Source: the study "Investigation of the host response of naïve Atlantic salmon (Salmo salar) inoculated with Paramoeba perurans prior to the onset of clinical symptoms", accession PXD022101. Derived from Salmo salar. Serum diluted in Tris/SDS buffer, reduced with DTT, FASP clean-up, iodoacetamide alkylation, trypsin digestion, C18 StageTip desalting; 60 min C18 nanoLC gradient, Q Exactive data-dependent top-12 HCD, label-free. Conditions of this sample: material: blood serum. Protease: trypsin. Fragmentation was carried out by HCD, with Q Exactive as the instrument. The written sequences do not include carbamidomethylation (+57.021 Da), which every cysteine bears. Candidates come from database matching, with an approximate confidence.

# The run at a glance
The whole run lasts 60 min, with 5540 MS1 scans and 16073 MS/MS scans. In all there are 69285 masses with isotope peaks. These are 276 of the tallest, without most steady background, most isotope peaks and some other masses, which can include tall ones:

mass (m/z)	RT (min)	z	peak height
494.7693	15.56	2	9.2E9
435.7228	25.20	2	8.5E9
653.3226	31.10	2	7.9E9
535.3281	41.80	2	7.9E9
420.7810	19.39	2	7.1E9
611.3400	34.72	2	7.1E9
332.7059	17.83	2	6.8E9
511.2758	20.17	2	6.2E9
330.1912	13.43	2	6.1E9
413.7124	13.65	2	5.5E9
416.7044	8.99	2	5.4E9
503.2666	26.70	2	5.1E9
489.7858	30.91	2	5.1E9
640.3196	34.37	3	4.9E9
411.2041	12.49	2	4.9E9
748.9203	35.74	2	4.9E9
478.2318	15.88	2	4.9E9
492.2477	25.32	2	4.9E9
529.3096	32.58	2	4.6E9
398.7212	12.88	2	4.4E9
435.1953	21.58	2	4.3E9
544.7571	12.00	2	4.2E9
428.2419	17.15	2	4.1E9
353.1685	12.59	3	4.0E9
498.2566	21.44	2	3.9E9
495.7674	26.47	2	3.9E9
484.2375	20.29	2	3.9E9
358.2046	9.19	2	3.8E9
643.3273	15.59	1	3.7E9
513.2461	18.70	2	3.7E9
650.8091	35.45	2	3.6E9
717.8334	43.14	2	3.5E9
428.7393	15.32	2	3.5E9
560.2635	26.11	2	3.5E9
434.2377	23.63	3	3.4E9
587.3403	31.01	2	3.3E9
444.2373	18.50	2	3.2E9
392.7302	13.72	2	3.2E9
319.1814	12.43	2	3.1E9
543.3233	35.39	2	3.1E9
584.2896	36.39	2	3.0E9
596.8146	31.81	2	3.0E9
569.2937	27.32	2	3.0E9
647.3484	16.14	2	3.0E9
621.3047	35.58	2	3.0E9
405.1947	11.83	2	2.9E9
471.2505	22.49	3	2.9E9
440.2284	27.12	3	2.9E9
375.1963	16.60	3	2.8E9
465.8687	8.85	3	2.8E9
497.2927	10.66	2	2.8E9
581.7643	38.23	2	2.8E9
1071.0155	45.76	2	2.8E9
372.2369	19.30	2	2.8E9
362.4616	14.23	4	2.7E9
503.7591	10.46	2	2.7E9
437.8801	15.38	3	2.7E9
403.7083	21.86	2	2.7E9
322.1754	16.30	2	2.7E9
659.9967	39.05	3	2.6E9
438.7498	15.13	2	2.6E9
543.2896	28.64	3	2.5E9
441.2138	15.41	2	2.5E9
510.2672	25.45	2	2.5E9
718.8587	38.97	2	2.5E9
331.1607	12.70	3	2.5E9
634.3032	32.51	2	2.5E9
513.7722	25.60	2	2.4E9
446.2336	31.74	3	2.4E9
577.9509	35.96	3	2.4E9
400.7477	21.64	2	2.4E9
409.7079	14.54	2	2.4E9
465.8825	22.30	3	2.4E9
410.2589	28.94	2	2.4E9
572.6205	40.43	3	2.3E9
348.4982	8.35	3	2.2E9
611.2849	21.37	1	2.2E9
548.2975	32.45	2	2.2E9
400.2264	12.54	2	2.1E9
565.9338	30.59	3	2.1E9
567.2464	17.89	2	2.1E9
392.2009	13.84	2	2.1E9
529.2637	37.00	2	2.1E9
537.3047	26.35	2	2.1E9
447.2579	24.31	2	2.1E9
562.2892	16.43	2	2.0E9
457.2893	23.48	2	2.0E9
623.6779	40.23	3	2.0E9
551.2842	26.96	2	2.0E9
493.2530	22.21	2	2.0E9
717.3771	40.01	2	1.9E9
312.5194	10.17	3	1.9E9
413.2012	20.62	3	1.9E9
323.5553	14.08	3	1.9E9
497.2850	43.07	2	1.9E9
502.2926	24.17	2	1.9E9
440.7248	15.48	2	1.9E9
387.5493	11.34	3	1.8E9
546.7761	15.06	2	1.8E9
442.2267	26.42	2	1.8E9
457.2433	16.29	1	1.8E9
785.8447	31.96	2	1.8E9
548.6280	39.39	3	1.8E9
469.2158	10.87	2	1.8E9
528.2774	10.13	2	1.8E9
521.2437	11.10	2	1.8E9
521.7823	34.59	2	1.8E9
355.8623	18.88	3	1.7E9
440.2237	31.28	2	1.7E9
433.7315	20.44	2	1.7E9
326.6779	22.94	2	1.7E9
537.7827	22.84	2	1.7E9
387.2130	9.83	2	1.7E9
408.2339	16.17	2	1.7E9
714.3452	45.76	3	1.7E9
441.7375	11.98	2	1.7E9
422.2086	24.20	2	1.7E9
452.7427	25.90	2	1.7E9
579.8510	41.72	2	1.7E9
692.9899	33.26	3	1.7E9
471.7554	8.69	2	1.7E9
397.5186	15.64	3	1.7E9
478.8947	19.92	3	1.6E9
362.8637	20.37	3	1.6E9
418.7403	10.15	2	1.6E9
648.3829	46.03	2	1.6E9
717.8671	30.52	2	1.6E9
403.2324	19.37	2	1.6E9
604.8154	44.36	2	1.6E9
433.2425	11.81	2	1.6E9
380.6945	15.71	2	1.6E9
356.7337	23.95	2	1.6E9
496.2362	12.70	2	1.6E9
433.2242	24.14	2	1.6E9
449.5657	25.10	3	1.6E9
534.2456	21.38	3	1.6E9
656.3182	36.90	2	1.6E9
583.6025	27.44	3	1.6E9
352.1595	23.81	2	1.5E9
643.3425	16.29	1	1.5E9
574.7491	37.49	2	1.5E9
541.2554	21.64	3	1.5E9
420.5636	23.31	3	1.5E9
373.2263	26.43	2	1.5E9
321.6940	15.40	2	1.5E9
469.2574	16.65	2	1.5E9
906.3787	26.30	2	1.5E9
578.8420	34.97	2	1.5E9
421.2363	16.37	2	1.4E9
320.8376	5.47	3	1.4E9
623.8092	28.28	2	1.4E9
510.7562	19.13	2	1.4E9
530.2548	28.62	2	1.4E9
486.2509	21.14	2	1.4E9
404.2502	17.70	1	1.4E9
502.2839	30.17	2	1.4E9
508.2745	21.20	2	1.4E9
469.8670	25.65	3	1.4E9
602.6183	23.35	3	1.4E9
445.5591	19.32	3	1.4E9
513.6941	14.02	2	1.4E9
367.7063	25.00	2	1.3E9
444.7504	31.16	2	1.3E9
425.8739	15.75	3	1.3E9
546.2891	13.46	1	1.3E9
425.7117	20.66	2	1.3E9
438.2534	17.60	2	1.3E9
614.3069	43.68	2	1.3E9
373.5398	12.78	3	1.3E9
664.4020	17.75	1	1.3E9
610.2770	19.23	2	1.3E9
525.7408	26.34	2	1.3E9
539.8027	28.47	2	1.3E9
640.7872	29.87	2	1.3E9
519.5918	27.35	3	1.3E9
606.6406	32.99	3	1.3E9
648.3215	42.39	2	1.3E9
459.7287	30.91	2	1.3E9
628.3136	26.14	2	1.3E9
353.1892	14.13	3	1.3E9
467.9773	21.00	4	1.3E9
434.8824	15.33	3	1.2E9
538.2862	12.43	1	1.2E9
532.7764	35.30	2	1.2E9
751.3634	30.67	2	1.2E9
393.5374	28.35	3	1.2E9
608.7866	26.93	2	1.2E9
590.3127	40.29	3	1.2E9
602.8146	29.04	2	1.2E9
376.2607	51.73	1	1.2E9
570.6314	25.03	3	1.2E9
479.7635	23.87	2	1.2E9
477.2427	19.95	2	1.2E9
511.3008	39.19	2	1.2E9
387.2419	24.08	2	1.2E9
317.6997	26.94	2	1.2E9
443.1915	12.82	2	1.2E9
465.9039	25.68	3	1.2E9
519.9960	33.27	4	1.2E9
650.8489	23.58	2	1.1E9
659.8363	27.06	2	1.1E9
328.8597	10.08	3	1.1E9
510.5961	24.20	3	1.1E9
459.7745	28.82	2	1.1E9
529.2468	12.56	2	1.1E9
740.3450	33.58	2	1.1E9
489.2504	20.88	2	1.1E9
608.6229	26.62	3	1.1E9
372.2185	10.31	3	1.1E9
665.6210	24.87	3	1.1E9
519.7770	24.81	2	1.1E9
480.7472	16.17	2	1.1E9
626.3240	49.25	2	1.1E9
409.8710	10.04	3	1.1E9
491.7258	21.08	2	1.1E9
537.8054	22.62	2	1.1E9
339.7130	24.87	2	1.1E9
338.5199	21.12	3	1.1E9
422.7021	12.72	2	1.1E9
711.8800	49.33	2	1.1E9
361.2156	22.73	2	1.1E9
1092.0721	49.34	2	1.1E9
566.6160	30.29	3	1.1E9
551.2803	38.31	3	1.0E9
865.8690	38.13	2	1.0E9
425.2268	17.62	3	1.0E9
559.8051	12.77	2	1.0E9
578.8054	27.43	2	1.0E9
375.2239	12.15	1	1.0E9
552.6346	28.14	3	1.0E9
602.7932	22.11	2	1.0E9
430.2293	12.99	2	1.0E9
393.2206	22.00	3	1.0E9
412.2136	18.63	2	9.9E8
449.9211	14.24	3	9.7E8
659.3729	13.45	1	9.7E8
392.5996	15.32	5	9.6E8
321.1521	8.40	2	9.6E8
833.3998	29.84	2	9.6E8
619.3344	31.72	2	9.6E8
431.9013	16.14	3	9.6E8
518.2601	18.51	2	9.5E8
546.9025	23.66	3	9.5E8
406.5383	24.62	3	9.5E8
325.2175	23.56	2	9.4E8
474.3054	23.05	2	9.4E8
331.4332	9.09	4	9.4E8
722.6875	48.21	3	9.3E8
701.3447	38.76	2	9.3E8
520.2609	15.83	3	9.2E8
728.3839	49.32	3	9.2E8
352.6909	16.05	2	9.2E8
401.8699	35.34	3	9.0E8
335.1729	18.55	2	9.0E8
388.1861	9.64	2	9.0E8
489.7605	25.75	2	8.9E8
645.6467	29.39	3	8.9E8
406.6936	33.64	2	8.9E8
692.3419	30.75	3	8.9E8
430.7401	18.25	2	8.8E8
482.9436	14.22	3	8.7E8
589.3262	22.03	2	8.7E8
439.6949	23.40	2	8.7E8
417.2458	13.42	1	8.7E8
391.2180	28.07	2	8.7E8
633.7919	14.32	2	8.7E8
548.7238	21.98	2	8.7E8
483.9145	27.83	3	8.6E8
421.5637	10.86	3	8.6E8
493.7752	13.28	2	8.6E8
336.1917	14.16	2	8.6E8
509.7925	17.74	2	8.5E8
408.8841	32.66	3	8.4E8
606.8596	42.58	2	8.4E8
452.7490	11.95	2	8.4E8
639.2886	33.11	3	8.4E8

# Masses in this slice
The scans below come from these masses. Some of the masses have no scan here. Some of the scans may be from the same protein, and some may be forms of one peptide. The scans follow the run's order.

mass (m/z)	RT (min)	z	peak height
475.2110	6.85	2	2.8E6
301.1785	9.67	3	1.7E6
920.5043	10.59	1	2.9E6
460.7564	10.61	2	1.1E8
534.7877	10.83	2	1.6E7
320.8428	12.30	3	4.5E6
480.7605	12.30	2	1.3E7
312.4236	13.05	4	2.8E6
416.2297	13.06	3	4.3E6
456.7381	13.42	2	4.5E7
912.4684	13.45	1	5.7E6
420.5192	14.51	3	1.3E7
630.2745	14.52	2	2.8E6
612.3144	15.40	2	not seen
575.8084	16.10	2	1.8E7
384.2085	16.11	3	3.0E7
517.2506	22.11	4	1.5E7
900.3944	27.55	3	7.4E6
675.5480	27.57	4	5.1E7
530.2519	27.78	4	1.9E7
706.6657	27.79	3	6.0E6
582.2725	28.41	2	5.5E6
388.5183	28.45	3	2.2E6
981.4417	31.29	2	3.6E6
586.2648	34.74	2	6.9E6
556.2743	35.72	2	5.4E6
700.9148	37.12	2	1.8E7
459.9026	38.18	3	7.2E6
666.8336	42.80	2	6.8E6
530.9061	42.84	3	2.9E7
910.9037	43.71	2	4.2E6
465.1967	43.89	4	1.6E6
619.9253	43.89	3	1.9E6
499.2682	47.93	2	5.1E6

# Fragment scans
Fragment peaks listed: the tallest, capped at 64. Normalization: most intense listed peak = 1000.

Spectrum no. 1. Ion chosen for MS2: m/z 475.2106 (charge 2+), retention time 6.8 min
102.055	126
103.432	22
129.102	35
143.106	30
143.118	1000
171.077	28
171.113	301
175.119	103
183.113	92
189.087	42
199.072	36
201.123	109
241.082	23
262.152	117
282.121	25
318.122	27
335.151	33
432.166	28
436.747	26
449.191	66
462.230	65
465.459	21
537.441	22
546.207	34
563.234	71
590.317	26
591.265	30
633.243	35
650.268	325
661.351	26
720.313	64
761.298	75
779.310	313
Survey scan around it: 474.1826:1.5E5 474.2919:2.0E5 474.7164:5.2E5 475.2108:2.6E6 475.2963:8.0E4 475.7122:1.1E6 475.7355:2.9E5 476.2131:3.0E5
Assigned peaks:
y1	175.119
y2	335.151
y3	449.191
y4	563.234
y4^2	282.121
y5	650.268
y6	779.310
b2	171.113
y2-17	318.122
y3-17	432.166
y4-17	546.207
y5-17	633.243
y6-18	761.298
a2	143.118
imm(E)	102.055
Interpretation: GLESNNCR (high)

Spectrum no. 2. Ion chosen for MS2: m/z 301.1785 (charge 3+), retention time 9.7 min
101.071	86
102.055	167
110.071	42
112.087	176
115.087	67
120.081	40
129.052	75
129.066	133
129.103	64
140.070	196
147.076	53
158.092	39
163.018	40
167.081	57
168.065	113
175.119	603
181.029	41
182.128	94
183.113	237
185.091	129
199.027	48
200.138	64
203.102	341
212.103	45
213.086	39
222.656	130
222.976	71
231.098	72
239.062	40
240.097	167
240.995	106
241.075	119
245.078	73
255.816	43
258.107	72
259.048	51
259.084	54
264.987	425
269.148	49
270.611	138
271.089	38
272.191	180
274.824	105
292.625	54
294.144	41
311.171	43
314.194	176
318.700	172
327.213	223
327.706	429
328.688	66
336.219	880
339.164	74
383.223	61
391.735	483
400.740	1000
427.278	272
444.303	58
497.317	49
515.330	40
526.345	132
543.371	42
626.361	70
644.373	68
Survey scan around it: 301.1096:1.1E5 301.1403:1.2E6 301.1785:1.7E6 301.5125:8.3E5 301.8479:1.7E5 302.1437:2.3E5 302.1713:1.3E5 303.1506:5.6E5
Assigned peaks:
y1	175.119
y3	444.303
y3^2	222.656
y4	543.371
y4^2	272.191
y5^2	336.219
y6^2	400.740
b2	231.098
y1-17	158.092
y2-17	314.194
y3-17	427.278
y4-17	526.345
y5-17^2	327.706
y6-18^2	391.735
b2-18	213.086
a2	203.102
int(EQ-18)	240.097
int(EQ)	258.107
int(QVLR)	497.317
imm(Q)	101.071
imm(E)	102.055
imm(R-17)	112.087
Interpretation: TEQVLRR (high)

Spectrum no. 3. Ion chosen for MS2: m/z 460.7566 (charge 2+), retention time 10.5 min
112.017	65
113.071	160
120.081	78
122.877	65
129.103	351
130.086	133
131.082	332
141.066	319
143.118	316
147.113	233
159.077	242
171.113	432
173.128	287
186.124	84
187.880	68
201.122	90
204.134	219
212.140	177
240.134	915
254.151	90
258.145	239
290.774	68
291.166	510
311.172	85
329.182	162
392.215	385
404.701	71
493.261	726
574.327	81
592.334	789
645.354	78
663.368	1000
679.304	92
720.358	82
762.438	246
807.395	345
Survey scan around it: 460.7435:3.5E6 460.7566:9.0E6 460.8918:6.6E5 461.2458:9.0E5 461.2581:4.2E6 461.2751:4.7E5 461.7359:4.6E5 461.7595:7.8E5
Assigned peaks:
y1	147.113
y2	204.134
y3	291.166
y4	392.215
y5	493.261
y6	592.334
y7	663.368
y8	762.438
b2	159.077
b3	258.145
b4	329.182
y1-18	129.103
y1-17	130.086
y2-18	186.124
y6-18	574.327
y7-18	645.354
b2-18	141.066
b3-18	240.134
b4-18	311.172
a2	131.082
int(VA-28)	143.118
int(VA)	171.113
int(TV-28)	173.128
int(TV)	201.122
Interpretation: GTVAVTTSGK (high)

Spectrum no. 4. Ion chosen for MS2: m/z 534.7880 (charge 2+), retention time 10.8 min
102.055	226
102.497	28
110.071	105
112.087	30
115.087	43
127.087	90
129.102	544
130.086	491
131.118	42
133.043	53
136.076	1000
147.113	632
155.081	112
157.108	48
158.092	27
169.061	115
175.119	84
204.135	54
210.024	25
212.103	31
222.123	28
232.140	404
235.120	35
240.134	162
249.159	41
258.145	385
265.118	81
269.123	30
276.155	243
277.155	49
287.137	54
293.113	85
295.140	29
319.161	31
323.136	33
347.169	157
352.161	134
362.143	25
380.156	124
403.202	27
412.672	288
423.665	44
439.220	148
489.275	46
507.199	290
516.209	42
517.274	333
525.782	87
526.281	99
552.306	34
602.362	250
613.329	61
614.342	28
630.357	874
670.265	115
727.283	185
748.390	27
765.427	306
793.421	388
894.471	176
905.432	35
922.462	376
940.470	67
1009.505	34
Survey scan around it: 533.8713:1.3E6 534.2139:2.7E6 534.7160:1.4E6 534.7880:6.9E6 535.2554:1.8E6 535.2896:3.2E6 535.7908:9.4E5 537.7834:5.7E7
Assigned peaks:
y1	147.113
y2	276.155
y3	439.220
y4	552.306
b5	517.274
b6	630.357
b7	793.421
b8	922.462
y1-18	129.102
y1-17	130.086
y2-18	258.145
b6-17	613.329
b8-17	905.432
a5	489.275
a6	602.362
a7	765.427
a8	894.471
prec-18^2	525.782
prec-17^2	526.281
int(LY-28)	249.159
int(YE-28)	265.118
int(LY)	277.155
int(YE)	293.113
imm(E)	102.055
imm(R-17)	112.087
imm(Y)	136.076
Interpretation: RTSTALYEK (medium)
Probably mixed in: EGGPGYCDGR (2+, m/z 534.21): y1 175.119, y2 232.140, y3 347.169, y4 507.199, y5 670.265, y6 727.283

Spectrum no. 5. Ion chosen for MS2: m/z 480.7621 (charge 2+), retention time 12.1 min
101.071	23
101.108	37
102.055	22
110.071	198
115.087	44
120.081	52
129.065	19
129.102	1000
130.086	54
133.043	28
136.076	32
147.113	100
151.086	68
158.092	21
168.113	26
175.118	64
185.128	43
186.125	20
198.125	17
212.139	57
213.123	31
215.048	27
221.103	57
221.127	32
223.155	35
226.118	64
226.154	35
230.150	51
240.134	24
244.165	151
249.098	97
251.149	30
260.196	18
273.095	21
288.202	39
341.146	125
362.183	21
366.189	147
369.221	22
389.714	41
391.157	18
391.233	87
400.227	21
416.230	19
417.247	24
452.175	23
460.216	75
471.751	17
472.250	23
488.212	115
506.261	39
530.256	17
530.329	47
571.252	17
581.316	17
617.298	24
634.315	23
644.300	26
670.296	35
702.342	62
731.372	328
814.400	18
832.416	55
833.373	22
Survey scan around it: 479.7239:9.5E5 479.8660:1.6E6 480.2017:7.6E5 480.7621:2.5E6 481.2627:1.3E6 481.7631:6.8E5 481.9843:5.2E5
Assigned peaks:
y1	147.113
y2	244.165
y3	391.233
y4	506.261
y5	634.315
y6	731.372
y6^2	366.189
y7	832.416
b2	230.150
b7	814.400
y1-18	129.102
y1-17	130.086
y2-18	226.154
y5-17	617.298
b2-18	212.139
b2-17	213.123
a1	101.108
prec-18^2	471.751
prec-17^2	472.250
int(PQD)	341.146
int(PQDF)	488.212
imm(Q)	101.071
imm(F)	120.081
Interpretation: KTPQDFPK (high)

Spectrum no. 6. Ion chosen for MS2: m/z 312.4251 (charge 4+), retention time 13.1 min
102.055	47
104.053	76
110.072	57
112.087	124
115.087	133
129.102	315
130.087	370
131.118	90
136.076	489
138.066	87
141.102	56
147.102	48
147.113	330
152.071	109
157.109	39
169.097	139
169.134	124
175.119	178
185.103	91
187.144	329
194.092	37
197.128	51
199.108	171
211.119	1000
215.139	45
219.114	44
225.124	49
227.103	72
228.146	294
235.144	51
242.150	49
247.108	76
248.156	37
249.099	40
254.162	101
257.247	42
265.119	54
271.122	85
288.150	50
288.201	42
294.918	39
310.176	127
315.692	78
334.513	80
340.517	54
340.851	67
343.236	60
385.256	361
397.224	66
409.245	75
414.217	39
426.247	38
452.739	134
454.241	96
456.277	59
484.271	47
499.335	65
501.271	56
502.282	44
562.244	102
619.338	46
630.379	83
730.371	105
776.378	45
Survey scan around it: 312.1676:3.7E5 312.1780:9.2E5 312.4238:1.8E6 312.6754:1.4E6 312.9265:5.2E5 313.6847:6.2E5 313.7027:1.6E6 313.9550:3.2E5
Assigned peaks:
y1	147.113
y3	343.236
y4	499.335
y5	630.379
y5^2	315.692
y6^2	397.224
y8^3	340.517
b2	228.146
b4	454.241
y1-18	129.102
y1-17	130.087
y7-18^2	452.739
y8-18^2	501.271
b2-17	211.119
b4-17^2	219.114
a4	426.247
int(PV-28)	169.134
int(PV)	197.128
int(PE-28)	199.108
int(PE)	227.103
int(RP)	254.162
int(MR)	288.150
int(MRPV)	484.271
imm(E)	102.055
imm(M)	104.053
imm(R-17)	112.087
imm(Y)	136.076
y8^3 13C	340.851
Interpretation: ARPEYMRPVK (fairly high)

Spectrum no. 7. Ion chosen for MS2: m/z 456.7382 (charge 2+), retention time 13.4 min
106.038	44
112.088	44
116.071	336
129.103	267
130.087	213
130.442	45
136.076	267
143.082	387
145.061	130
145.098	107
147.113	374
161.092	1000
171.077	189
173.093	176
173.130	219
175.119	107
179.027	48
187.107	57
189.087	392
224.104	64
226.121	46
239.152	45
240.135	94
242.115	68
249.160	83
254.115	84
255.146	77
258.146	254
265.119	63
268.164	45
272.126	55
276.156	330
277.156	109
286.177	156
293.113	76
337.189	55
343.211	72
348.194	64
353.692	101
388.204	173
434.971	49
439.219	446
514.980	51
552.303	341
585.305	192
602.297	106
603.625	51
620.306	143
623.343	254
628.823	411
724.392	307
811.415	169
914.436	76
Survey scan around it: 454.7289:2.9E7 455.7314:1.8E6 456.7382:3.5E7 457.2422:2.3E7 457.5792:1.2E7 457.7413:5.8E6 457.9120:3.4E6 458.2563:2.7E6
Assigned peaks:
y1	147.113
y2	276.156
y3	439.219
y4	552.303
y5	623.343
y6	724.392
y7	811.415
b2	189.087
y1-18	129.103
y1-17	130.087
y2-18	258.146
y6-18^2	353.692
b2-18	171.077
b3-18	272.126
a2	161.092
int(TA-28)	145.098
int(TA)	173.093
int(LY-28)	249.160
int(YE-28)	265.119
int(TAL-18)	268.164
int(LY)	277.156
int(TAL)	286.177
int(YE)	293.113
int(ALY)	348.194
imm(Y)	136.076
Interpretation: TSTALYEK (high)

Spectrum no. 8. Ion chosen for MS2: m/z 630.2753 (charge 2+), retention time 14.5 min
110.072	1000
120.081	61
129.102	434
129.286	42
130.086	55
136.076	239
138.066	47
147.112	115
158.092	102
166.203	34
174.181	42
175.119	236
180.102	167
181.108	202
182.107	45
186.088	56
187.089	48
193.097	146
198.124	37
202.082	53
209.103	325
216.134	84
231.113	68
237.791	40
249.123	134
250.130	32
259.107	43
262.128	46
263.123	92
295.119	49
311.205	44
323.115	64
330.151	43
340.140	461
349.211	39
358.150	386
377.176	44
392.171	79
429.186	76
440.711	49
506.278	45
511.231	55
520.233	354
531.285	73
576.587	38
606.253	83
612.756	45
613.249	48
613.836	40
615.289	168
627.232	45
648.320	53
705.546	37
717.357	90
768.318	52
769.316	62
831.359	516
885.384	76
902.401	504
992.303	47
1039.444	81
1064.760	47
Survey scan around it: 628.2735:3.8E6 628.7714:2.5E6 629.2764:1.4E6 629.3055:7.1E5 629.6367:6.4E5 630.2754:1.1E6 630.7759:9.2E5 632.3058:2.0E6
Assigned peaks:
y1	175.119
y4	615.289
y6	831.359
y7	902.401
y8	1039.444
y8^2	520.233
b3	358.150
b4	429.186
y1-17	158.092
y7-17	885.384
y8-18^2	511.231
b3-18	340.140
a2	193.097
a3	330.151
int(HA-28)	181.108
int(HA)	209.103
imm(H)	110.072
imm(Y)	136.076
Interpretation: GYHASEYYNR (high)

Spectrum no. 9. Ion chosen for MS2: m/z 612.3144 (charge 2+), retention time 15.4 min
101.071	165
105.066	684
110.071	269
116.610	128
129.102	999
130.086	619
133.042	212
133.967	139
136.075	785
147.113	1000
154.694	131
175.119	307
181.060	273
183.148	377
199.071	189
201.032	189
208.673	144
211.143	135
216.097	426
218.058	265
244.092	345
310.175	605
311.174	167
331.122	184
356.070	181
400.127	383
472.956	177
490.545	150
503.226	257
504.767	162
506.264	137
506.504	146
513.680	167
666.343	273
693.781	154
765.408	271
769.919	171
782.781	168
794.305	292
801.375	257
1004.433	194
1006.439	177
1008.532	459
Assigned peaks:
y1	147.113
y2	310.175
y5	666.343
y6	765.408
y8	1008.532
y8^2	504.767
b2	216.097
b3	331.122
b7	801.375
y1-18	129.102
y1-17	130.086
b2-17	199.071
int(QD)	244.092
imm(Q)	101.071
imm(Y)	136.075
Interpretation: SQDKVNELYK (high)

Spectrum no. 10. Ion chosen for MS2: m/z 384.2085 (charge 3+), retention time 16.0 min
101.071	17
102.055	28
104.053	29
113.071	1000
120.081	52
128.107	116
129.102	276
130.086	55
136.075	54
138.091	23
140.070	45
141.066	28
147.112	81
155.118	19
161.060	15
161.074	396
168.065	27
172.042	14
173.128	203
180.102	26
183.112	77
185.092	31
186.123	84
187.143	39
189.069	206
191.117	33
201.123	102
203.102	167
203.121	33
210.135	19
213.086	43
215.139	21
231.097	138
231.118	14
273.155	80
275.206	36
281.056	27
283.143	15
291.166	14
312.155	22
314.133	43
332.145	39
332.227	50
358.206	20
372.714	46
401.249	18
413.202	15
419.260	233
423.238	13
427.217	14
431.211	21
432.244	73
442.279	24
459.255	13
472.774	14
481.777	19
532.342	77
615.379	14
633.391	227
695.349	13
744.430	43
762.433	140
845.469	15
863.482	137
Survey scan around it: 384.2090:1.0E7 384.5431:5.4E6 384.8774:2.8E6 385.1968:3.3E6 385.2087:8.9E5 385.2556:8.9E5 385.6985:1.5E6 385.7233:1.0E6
Assigned peaks:
y1	147.112
y2	275.206
y3	332.227
y4	419.260
y4^2	210.135
y5	532.342
y6	633.391
y7	762.433
y8	863.482
y8^2	432.244
y9^2	481.777
b2	189.069
y1-18	129.102
y1-17	130.086
y4-18	401.249
y6-18	615.379
y7-18	744.430
y7-18^2	372.714
y8-18	845.469
y8-18^2	423.238
y9-18^2	472.774
a2	161.074
int(SGK)	273.155
int(TET-18)	314.133
int(TET)	332.145
int(VTET)	431.211
imm(E)	102.055
imm(M)	104.053
Interpretation: GMVTETISGKK (high)

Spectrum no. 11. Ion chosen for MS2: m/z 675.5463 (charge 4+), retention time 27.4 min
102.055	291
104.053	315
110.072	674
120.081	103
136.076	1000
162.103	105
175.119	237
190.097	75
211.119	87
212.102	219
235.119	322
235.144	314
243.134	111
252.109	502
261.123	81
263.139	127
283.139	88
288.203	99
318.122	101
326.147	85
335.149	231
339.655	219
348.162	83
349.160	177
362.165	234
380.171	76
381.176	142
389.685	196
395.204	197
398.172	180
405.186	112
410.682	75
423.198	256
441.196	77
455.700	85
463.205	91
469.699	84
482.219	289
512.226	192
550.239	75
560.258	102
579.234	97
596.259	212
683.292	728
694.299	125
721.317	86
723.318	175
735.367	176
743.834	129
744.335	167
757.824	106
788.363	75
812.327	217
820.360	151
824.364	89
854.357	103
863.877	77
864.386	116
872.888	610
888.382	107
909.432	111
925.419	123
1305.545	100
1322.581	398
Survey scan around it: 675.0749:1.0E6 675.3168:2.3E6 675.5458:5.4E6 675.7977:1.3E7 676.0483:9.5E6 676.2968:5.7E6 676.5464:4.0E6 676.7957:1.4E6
Assigned peaks:
y1	175.119
y2	335.149
y3	482.219
y4	596.259
y5	683.292
y6	812.327
y7	925.419
y7^2	463.205
y11	1322.581
y14^2	824.364
y15^2	872.888
b2	261.123
b4	512.226
b6	723.318
b6^2	362.165
b7	854.357
y2-17	318.122
y4-17	579.234
y11-17	1305.545
y12-18^2	721.317
y15-18^2	863.877
y15-17^2	864.386
b3-18	380.171
b8-17^2	469.699
int(NP)	212.102
int(PH)	235.119
int(LE)	243.134
int(HN)	252.109
int(PNA)	283.139
int(NPN)	326.147
int(PHN)	349.160
int(PSTH)	423.198
int(PHNPN)	560.258
imm(E)	102.055
imm(M)	104.053
imm(H)	110.072
imm(F)	120.081
imm(Y)	136.076
Interpretation: YPHNPNMTPSTHPNADLESNFCR (high)

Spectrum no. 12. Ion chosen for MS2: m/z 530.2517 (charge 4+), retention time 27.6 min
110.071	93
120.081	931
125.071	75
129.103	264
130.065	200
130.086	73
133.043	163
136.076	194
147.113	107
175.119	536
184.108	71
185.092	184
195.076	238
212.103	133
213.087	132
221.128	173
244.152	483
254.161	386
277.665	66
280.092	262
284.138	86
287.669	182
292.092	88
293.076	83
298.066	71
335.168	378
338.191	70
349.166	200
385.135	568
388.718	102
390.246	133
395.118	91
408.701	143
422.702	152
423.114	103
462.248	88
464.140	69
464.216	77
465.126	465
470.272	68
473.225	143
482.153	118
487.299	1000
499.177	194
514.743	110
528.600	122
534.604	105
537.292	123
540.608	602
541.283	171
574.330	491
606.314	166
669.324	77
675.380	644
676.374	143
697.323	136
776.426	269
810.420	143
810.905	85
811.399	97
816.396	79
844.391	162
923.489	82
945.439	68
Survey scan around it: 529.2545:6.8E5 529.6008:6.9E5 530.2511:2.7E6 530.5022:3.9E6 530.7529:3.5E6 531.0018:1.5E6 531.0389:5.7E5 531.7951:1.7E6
Assigned peaks:
y1	175.119
y3	390.246
y4	487.299
y4^2	244.152
y5	574.330
y5^2	287.669
y6	675.380
y6^2	338.191
y7	776.426
y7^2	388.718
y8	923.489
y8^2	462.248
y13^2	810.420
y13^3	540.608
b2	212.103
b5	499.177
y4-17	470.272
y16-17^2	945.439
b2-17	195.076
b5-17	482.153
a2	184.108
int(SP)	185.092
int(PD)	213.087
int(PR)	254.161
int(PW)	284.138
int(PDGD)	385.135
int(PRPW)	537.292
int(PRPWC)	697.323
int(PRPWCF)	844.391
imm(F)	120.081
imm(C(cam))	133.043
Interpretation: NPDGDPRPWCFTTSPSKR (high)

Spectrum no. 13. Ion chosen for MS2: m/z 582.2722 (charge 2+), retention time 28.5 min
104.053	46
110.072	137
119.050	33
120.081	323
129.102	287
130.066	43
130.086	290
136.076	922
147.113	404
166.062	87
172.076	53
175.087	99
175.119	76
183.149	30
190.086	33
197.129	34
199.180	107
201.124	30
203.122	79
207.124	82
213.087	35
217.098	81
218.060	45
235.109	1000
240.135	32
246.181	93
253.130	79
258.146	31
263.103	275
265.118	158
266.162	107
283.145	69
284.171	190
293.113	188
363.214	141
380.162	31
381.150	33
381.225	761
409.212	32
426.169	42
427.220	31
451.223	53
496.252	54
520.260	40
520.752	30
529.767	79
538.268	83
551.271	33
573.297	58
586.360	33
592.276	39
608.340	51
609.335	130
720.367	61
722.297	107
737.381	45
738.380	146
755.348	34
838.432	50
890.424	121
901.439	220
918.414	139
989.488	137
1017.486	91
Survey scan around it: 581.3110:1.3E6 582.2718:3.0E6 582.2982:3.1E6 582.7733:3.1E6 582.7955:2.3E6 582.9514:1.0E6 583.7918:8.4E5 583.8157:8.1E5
Assigned peaks:
y1	147.113
y2	284.171
y3	381.225
y4	496.252
y5	609.335
y6	738.380
y7	901.439
y7^2	451.223
b2	263.103
b3	426.169
y1-18	129.102
y1-17	130.086
y2-18	266.162
y3-18	363.214
y6-18	720.367
a2	235.109
int(DP)	213.087
int(YE-28)	265.118
int(YE)	293.113
imm(H)	110.072
imm(F)	120.081
imm(Y)	136.076
Interpretation: DFYELDPHK (high)

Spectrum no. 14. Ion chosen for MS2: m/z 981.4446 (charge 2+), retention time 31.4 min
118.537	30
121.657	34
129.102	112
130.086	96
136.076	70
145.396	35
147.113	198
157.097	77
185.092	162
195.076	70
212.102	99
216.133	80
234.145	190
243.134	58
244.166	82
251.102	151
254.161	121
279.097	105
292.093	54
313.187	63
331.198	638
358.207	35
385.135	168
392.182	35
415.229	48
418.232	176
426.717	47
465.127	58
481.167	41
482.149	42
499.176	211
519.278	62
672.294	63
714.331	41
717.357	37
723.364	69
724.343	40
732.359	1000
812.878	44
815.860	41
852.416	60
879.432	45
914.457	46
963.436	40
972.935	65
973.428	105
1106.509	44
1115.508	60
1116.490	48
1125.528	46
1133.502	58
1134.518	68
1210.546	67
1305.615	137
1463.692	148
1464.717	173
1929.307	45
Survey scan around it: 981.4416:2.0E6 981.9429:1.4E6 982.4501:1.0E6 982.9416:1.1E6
Relative to scan 12, this peptide measures about 156.10 Da lighter. Shared peaks include that scan's b2 and b5. Shifted by that mass, divided by the ion's charge: scan 12's y3 to 234.145 (y2 here), y4 to 331.198 (y3 here), y5 to 418.232 (y4 here), y6 to 519.278 (y5 here), y13^2 to 732.359 (y12^2 here).
Assigned peaks:
y1	147.113
y2	234.145
y3	331.198
y4	418.232
y5	519.278
y10	1210.546
y12	1463.692
y12^2	732.359
b2	212.102
b5	499.176
y1-18	129.102
y1-17	130.086
y2-18	216.133
y3-18	313.187
b2-17	195.076
b5-18	481.167
b5-17	482.149
prec-17^2	972.935
int(SP-28)	157.097
int(SP)	185.092
int(PR)	254.161
int(PDGD)	385.135
prec-17^2 13C	973.428
Interpretation: NPDGDPRPWCFTTSPSK (high)

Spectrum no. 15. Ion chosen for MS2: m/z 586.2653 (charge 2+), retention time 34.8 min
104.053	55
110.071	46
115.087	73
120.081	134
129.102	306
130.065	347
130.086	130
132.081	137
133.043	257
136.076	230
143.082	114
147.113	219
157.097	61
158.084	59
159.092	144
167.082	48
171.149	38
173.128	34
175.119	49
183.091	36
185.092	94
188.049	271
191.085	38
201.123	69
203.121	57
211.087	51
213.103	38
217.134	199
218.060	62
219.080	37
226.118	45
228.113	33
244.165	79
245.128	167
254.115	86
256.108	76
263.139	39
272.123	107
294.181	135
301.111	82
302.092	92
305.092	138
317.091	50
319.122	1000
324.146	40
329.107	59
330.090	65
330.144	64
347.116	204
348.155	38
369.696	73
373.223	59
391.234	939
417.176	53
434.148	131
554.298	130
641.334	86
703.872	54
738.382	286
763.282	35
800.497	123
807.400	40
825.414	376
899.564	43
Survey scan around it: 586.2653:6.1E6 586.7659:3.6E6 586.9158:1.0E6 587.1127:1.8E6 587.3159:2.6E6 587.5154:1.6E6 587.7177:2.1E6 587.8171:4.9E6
Assigned peaks:
y1	147.113
y2	294.181
y3	391.234
y4	554.298
y5	641.334
y6	738.382
y6^2	369.696
y7	825.414
b2	347.116
b3	434.148
y1-18	129.102
y1-17	130.086
y3-18	373.223
y7-18	807.400
b2-18	329.107
b6-18	763.282
a1	133.043
a2	319.122
int(SP-28)	157.097
int(SP-18)	167.082
int(SP)	185.092
int(PF-28)	217.134
int(PF)	245.128
int(SPS-18)	254.115
int(SPS)	272.123
int(PSY-18)	330.144
int(PSY)	348.155
imm(F)	120.081
imm(Y)	136.076
imm(W)	159.092
Interpretation: CWSPSYPFK (high)

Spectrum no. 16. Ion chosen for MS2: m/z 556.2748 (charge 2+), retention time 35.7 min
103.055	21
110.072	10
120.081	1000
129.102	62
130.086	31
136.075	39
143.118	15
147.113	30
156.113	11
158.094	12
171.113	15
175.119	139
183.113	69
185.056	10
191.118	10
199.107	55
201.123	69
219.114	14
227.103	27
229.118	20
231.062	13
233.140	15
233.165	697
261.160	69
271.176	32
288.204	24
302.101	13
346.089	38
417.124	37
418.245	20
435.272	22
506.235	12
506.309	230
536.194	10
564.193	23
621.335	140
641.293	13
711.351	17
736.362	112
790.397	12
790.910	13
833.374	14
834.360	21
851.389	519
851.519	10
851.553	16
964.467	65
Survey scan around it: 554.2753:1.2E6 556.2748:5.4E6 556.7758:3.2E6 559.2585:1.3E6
Assigned peaks:
y1	175.119
y2	288.204
y3	435.272
y4	506.309
y5	621.335
y6	736.362
y7	851.389
y8	964.467
b2	261.160
y1-17	158.094
y2-17	271.176
y3-17	418.245
y7-18	833.374
y7-17	834.360
a2	233.165
int(AF-28)	191.118
int(ID-28)	201.123
int(AF)	219.114
int(ID)	229.118
int(DD)	231.062
int(DDD)	346.089
int(DDDA)	417.124
imm(F)	120.081
Interpretation: FIDDDAFIR (high)

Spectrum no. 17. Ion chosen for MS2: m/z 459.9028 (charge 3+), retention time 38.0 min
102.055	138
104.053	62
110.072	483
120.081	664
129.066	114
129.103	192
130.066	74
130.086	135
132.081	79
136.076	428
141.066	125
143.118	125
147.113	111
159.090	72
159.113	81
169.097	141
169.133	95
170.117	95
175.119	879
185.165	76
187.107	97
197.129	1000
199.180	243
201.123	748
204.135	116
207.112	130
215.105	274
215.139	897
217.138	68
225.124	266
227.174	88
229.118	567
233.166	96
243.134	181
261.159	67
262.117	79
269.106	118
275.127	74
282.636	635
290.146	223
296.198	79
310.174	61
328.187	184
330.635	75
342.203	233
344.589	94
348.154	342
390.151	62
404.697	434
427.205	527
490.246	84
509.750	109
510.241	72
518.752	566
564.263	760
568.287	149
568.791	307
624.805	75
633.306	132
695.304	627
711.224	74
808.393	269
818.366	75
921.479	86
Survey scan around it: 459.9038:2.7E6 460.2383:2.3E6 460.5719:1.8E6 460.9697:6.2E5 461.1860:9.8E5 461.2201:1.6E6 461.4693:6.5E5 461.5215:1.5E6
Assigned peaks:
y1	175.119
y2	290.146
y3	427.205
y4	564.263
y4^2	282.636
y5	695.304
y5^2	348.154
y6	808.393
y6^2	404.697
y7	921.479
y8^2	518.752
y9^2	568.287
b2	243.134
b3	342.203
y8-18^2	509.750
y8-17^2	510.241
b2-18	225.124
a1	102.055
a2	215.139
int(LL-28)	199.180
int(DL-28)	201.123
int(LL)	227.174
int(DL)	229.118
int(MH)	269.106
int(HH)	275.127
int(LVD)	328.187
int(HHD)	390.151
imm(M)	104.053
imm(H)	110.072
Interpretation: ELVDLLMHHDR (high)

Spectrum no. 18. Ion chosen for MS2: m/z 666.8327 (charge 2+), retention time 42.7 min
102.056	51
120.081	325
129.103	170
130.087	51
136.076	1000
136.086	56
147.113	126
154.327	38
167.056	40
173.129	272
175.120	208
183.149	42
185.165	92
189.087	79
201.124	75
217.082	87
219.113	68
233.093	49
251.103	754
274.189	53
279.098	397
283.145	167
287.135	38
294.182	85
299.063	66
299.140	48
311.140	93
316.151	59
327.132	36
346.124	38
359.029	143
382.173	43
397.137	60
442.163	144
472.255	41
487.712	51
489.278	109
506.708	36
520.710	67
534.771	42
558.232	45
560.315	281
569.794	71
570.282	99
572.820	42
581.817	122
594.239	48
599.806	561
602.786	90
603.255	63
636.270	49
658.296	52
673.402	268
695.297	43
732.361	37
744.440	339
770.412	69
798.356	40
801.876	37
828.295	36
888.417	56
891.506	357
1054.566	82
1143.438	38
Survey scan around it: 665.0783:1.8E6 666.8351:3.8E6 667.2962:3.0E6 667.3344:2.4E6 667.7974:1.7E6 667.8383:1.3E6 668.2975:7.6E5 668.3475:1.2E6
Assigned peaks:
y1	175.120
y2	274.189
y4	489.278
y5	560.315
y6	673.402
y7	744.440
y8	891.506
y9	1054.566
b2	279.098
b3	442.163
y4-17	472.255
a2	251.103
int(TV-28)	173.129
int(TV)	201.124
int(FA)	219.113
int(YF-28)	283.145
int(ANT)	287.135
int(YY-28)	299.140
int(YF)	311.140
int(YY)	327.132
imm(F)	120.081
imm(Y)	136.076
Interpretation: DYYFALANTVR (high)

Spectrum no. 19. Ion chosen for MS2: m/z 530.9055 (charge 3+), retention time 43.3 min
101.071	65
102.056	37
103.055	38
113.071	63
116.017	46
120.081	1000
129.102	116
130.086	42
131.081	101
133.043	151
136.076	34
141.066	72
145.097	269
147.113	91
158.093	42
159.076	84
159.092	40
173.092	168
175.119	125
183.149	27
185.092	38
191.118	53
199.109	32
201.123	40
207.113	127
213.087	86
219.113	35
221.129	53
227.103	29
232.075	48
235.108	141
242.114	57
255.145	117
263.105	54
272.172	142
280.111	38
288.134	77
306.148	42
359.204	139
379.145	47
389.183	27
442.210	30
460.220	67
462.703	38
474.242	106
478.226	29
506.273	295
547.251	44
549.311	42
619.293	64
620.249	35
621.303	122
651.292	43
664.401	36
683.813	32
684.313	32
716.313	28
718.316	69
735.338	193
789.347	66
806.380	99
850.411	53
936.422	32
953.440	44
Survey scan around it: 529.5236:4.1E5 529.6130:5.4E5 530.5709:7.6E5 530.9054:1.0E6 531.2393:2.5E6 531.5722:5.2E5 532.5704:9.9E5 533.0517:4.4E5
Assigned peaks: no assignments
Interpretation: unassigned

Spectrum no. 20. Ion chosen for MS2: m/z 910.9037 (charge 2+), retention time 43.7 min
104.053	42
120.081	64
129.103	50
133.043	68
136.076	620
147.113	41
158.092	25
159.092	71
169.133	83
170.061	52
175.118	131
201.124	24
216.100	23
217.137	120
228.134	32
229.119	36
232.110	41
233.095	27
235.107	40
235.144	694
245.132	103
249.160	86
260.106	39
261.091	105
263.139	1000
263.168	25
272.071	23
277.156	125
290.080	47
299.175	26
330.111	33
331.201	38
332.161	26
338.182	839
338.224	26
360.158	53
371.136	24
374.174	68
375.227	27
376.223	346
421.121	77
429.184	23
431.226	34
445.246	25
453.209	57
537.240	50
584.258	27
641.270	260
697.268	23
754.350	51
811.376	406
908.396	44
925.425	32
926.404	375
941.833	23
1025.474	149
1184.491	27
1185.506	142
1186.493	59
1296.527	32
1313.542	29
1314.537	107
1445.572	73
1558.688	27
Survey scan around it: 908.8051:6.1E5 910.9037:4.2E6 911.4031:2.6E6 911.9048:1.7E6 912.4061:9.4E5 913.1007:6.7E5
Assigned peaks:
y1	175.118
y2	338.182
y3	453.209
y4	584.258
y5	641.270
y6	754.350
y7	811.376
y8	926.404
y9	1025.474
y10	1185.506
y11	1314.537
y12	1445.572
y13	1558.688
b2	263.139
b3	376.223
y1-17	158.092
y8-18	908.396
y11-18	1296.527
b2-18	245.132
a2	235.144
int(GIG)	228.134
int(CV-28)	232.110
int(ME-28)	233.095
int(YL-28)	249.160
int(CV)	260.106
int(ME)	261.091
int(EC-18)	272.071
int(YL)	277.156
int(EC)	290.080
int(LME)	374.174
int(MEC)	421.121
int(YLME)	537.240
imm(M)	104.053
imm(C(cam))	133.043
imm(Y)	136.076
Interpretation: VYLMECVN[+0.9840]GIGMDYR (high)

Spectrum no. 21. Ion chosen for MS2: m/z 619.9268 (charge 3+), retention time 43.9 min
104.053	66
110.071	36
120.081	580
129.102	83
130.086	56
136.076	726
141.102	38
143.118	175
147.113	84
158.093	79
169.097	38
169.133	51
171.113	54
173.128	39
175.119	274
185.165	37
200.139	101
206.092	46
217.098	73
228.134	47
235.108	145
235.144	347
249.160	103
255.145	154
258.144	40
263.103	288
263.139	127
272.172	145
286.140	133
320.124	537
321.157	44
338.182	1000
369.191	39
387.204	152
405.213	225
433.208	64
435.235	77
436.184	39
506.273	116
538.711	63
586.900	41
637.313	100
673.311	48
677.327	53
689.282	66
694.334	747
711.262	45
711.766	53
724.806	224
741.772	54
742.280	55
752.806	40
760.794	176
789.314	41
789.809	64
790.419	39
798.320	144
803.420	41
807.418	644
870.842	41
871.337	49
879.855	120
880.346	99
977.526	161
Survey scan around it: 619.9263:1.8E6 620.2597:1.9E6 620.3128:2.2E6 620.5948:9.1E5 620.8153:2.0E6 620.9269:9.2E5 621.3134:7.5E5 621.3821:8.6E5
Assigned peaks:
y1	175.119
y2	338.182
y12^2	741.772
y13^2	798.320
y14^2	879.855
y14^3	586.900
b2	263.139
y1-17	158.093
y2-17	321.157
y3-17	436.184
y13-18^2	789.314
y13-17^2	789.809
y14-18^2	870.842
y14-17^2	871.337
a2	235.144
int(GIG)	228.134
imm(M)	104.053
imm(Y)	136.076
y12^2 13C	742.280
Interpretation: VYLMECVNGIGMDYR, carrying a calcium ion in place of two protons (+37.947 Da) at an undetermined site (low)

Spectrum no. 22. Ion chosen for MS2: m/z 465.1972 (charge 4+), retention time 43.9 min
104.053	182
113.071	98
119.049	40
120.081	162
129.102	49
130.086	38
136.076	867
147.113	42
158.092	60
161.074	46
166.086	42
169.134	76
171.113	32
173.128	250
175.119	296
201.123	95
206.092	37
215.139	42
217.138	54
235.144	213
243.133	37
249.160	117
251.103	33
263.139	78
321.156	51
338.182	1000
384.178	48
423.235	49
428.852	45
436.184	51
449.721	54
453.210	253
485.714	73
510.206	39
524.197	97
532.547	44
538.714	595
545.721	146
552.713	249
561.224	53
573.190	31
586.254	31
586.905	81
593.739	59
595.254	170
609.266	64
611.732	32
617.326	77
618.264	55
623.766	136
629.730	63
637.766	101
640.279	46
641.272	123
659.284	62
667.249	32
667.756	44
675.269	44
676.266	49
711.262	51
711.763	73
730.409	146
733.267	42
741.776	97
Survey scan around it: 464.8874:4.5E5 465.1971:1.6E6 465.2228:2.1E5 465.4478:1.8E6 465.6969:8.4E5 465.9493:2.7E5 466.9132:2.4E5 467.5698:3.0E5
Compared with scan 20, this peptide measures about 36.97 Da heavier. Recurring here: that scan's b2, y1, y2, y3 and y5.
Assigned peaks:
y1	175.119
y2	338.182
y3	453.210
y5	641.272
y11^2	676.266
y12^2	741.776
b2	263.139
y1-17	158.092
y2-17	321.156
y3-17	436.184
y11-18^2	667.249
y11-17^2	667.756
y12-17^2	733.267
a2	235.144
int(GI)	171.113
imm(M)	104.053
imm(Y)	136.076
Interpretation: VYLMECVNGIGMDYR, carrying a potassium ion in place of a proton (+37.956 Da) at an undetermined site (fairly high)

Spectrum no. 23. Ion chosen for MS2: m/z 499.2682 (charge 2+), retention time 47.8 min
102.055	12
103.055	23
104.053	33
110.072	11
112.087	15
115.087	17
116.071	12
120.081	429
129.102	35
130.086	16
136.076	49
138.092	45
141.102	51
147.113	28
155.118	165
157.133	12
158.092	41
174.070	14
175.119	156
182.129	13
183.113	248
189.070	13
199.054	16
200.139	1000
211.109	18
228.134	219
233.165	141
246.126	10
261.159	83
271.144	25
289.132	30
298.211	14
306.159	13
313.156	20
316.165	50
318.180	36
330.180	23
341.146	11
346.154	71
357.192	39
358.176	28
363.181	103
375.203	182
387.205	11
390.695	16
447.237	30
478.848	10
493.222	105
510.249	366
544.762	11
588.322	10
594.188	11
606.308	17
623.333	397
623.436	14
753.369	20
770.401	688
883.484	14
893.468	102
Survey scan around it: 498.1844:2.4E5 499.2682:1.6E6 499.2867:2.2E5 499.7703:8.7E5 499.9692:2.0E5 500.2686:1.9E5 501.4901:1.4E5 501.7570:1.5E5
Assigned peaks:
y1	175.119
y2	306.159
y3	363.181
y4	510.249
y5	623.333
y6	770.401
y7	883.484
b2	228.134
b3	375.203
y1-17	158.092
y2-17	289.132
y3-17	346.154
y4-17	493.222
y5-17	606.308
y6-17	753.369
b2-17	211.109
b3-18	357.192
b3-17	358.176
a2	200.139
int(GM)	189.070
int(LF-28)	233.165
int(LF)	261.159
int(IFG)	318.180
imm(M)	104.053
imm(R-17)	112.087
imm(F)	120.081
Interpretation: NLFIFGMR (high)

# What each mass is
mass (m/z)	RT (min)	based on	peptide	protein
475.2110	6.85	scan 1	GLESNNCR	plg
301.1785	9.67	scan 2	TEQVLRR	plg
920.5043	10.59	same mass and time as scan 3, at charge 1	GTVAVTTSGK	plg
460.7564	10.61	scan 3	GTVAVTTSGK	plg
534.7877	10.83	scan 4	RTSTALYEK (uncertain)	plg, if the peptide is right
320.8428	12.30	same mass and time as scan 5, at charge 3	KTPQDFPK	plg
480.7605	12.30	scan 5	KTPQDFPK	plg
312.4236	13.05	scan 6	ARPEYMRPVK	pygma
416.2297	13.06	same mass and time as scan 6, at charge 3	ARPEYMRPVK	pygma
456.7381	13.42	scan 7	TSTALYEK	plg
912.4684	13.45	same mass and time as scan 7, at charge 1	TSTALYEK	plg
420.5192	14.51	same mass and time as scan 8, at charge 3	GYHASEYYNR	pygma
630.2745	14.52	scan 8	GYHASEYYNR	pygma
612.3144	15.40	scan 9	SQDKVNELYK	pygma
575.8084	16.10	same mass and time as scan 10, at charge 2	GMVTETISGKK	plg
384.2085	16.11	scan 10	GMVTETISGKK	plg
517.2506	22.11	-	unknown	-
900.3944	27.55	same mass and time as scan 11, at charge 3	YPHNPNMTPSTHPNADLESNFCR	plg
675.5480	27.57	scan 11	YPHNPNMTPSTHPNADLESNFCR	plg
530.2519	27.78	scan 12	NPDGDPRPWCFTTSPSKR	plg
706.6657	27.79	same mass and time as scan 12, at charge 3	NPDGDPRPWCFTTSPSKR	plg
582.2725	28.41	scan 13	DFYELDPHK	pygma
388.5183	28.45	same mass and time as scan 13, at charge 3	DFYELDPHK	pygma
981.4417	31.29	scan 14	NPDGDPRPWCFTTSPSK	plg
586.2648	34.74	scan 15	CWSPSYPFK	ebi3
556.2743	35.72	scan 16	FIDDDAFIR	pygma
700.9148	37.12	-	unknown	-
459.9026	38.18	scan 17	ELVDLLMHHDR	pygma
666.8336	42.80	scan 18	DYYFALANTVR	pygma
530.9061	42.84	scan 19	unknown	-
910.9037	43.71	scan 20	VYLMECVN[+0.9840]GIGMDYR	plg
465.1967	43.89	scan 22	VYLMECVNGIGMDYR, carrying a potassium ion in place of a proton (+37.956 Da) at an undetermined site	plg
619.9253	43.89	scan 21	VYLMECVNGIGMDYR and a calcium ion in place of two protons (+37.947 Da), position not fixed by the fragments (only a guess)	plg, if the peptide is right
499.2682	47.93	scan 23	NLFIFGMR	pygma

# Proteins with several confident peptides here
- Scans 1, 2, 3, 5, 7, 10, 11, 12, 14, 20 and 22: 10 peptides of Plasminogen (plg, A0A1S3S8H0). These scans cover residues 81-95, 97-111, 130-152, 235-252, 284-293, 379-389, 403-410 and 521-528 of its 805 residues. Scans 4 and 21 may belong here too.
- Scans 6, 8, 9, 13, 16, 17, 18 and 23: 8 peptides of Alpha-1,4 glucan phosphorylase (pygma, B5DG55). These scans cover residues 51-61, 193-202, 471-479, 525-533, 708-715, 727-736, 762-772 and 785-794 of its 844 residues.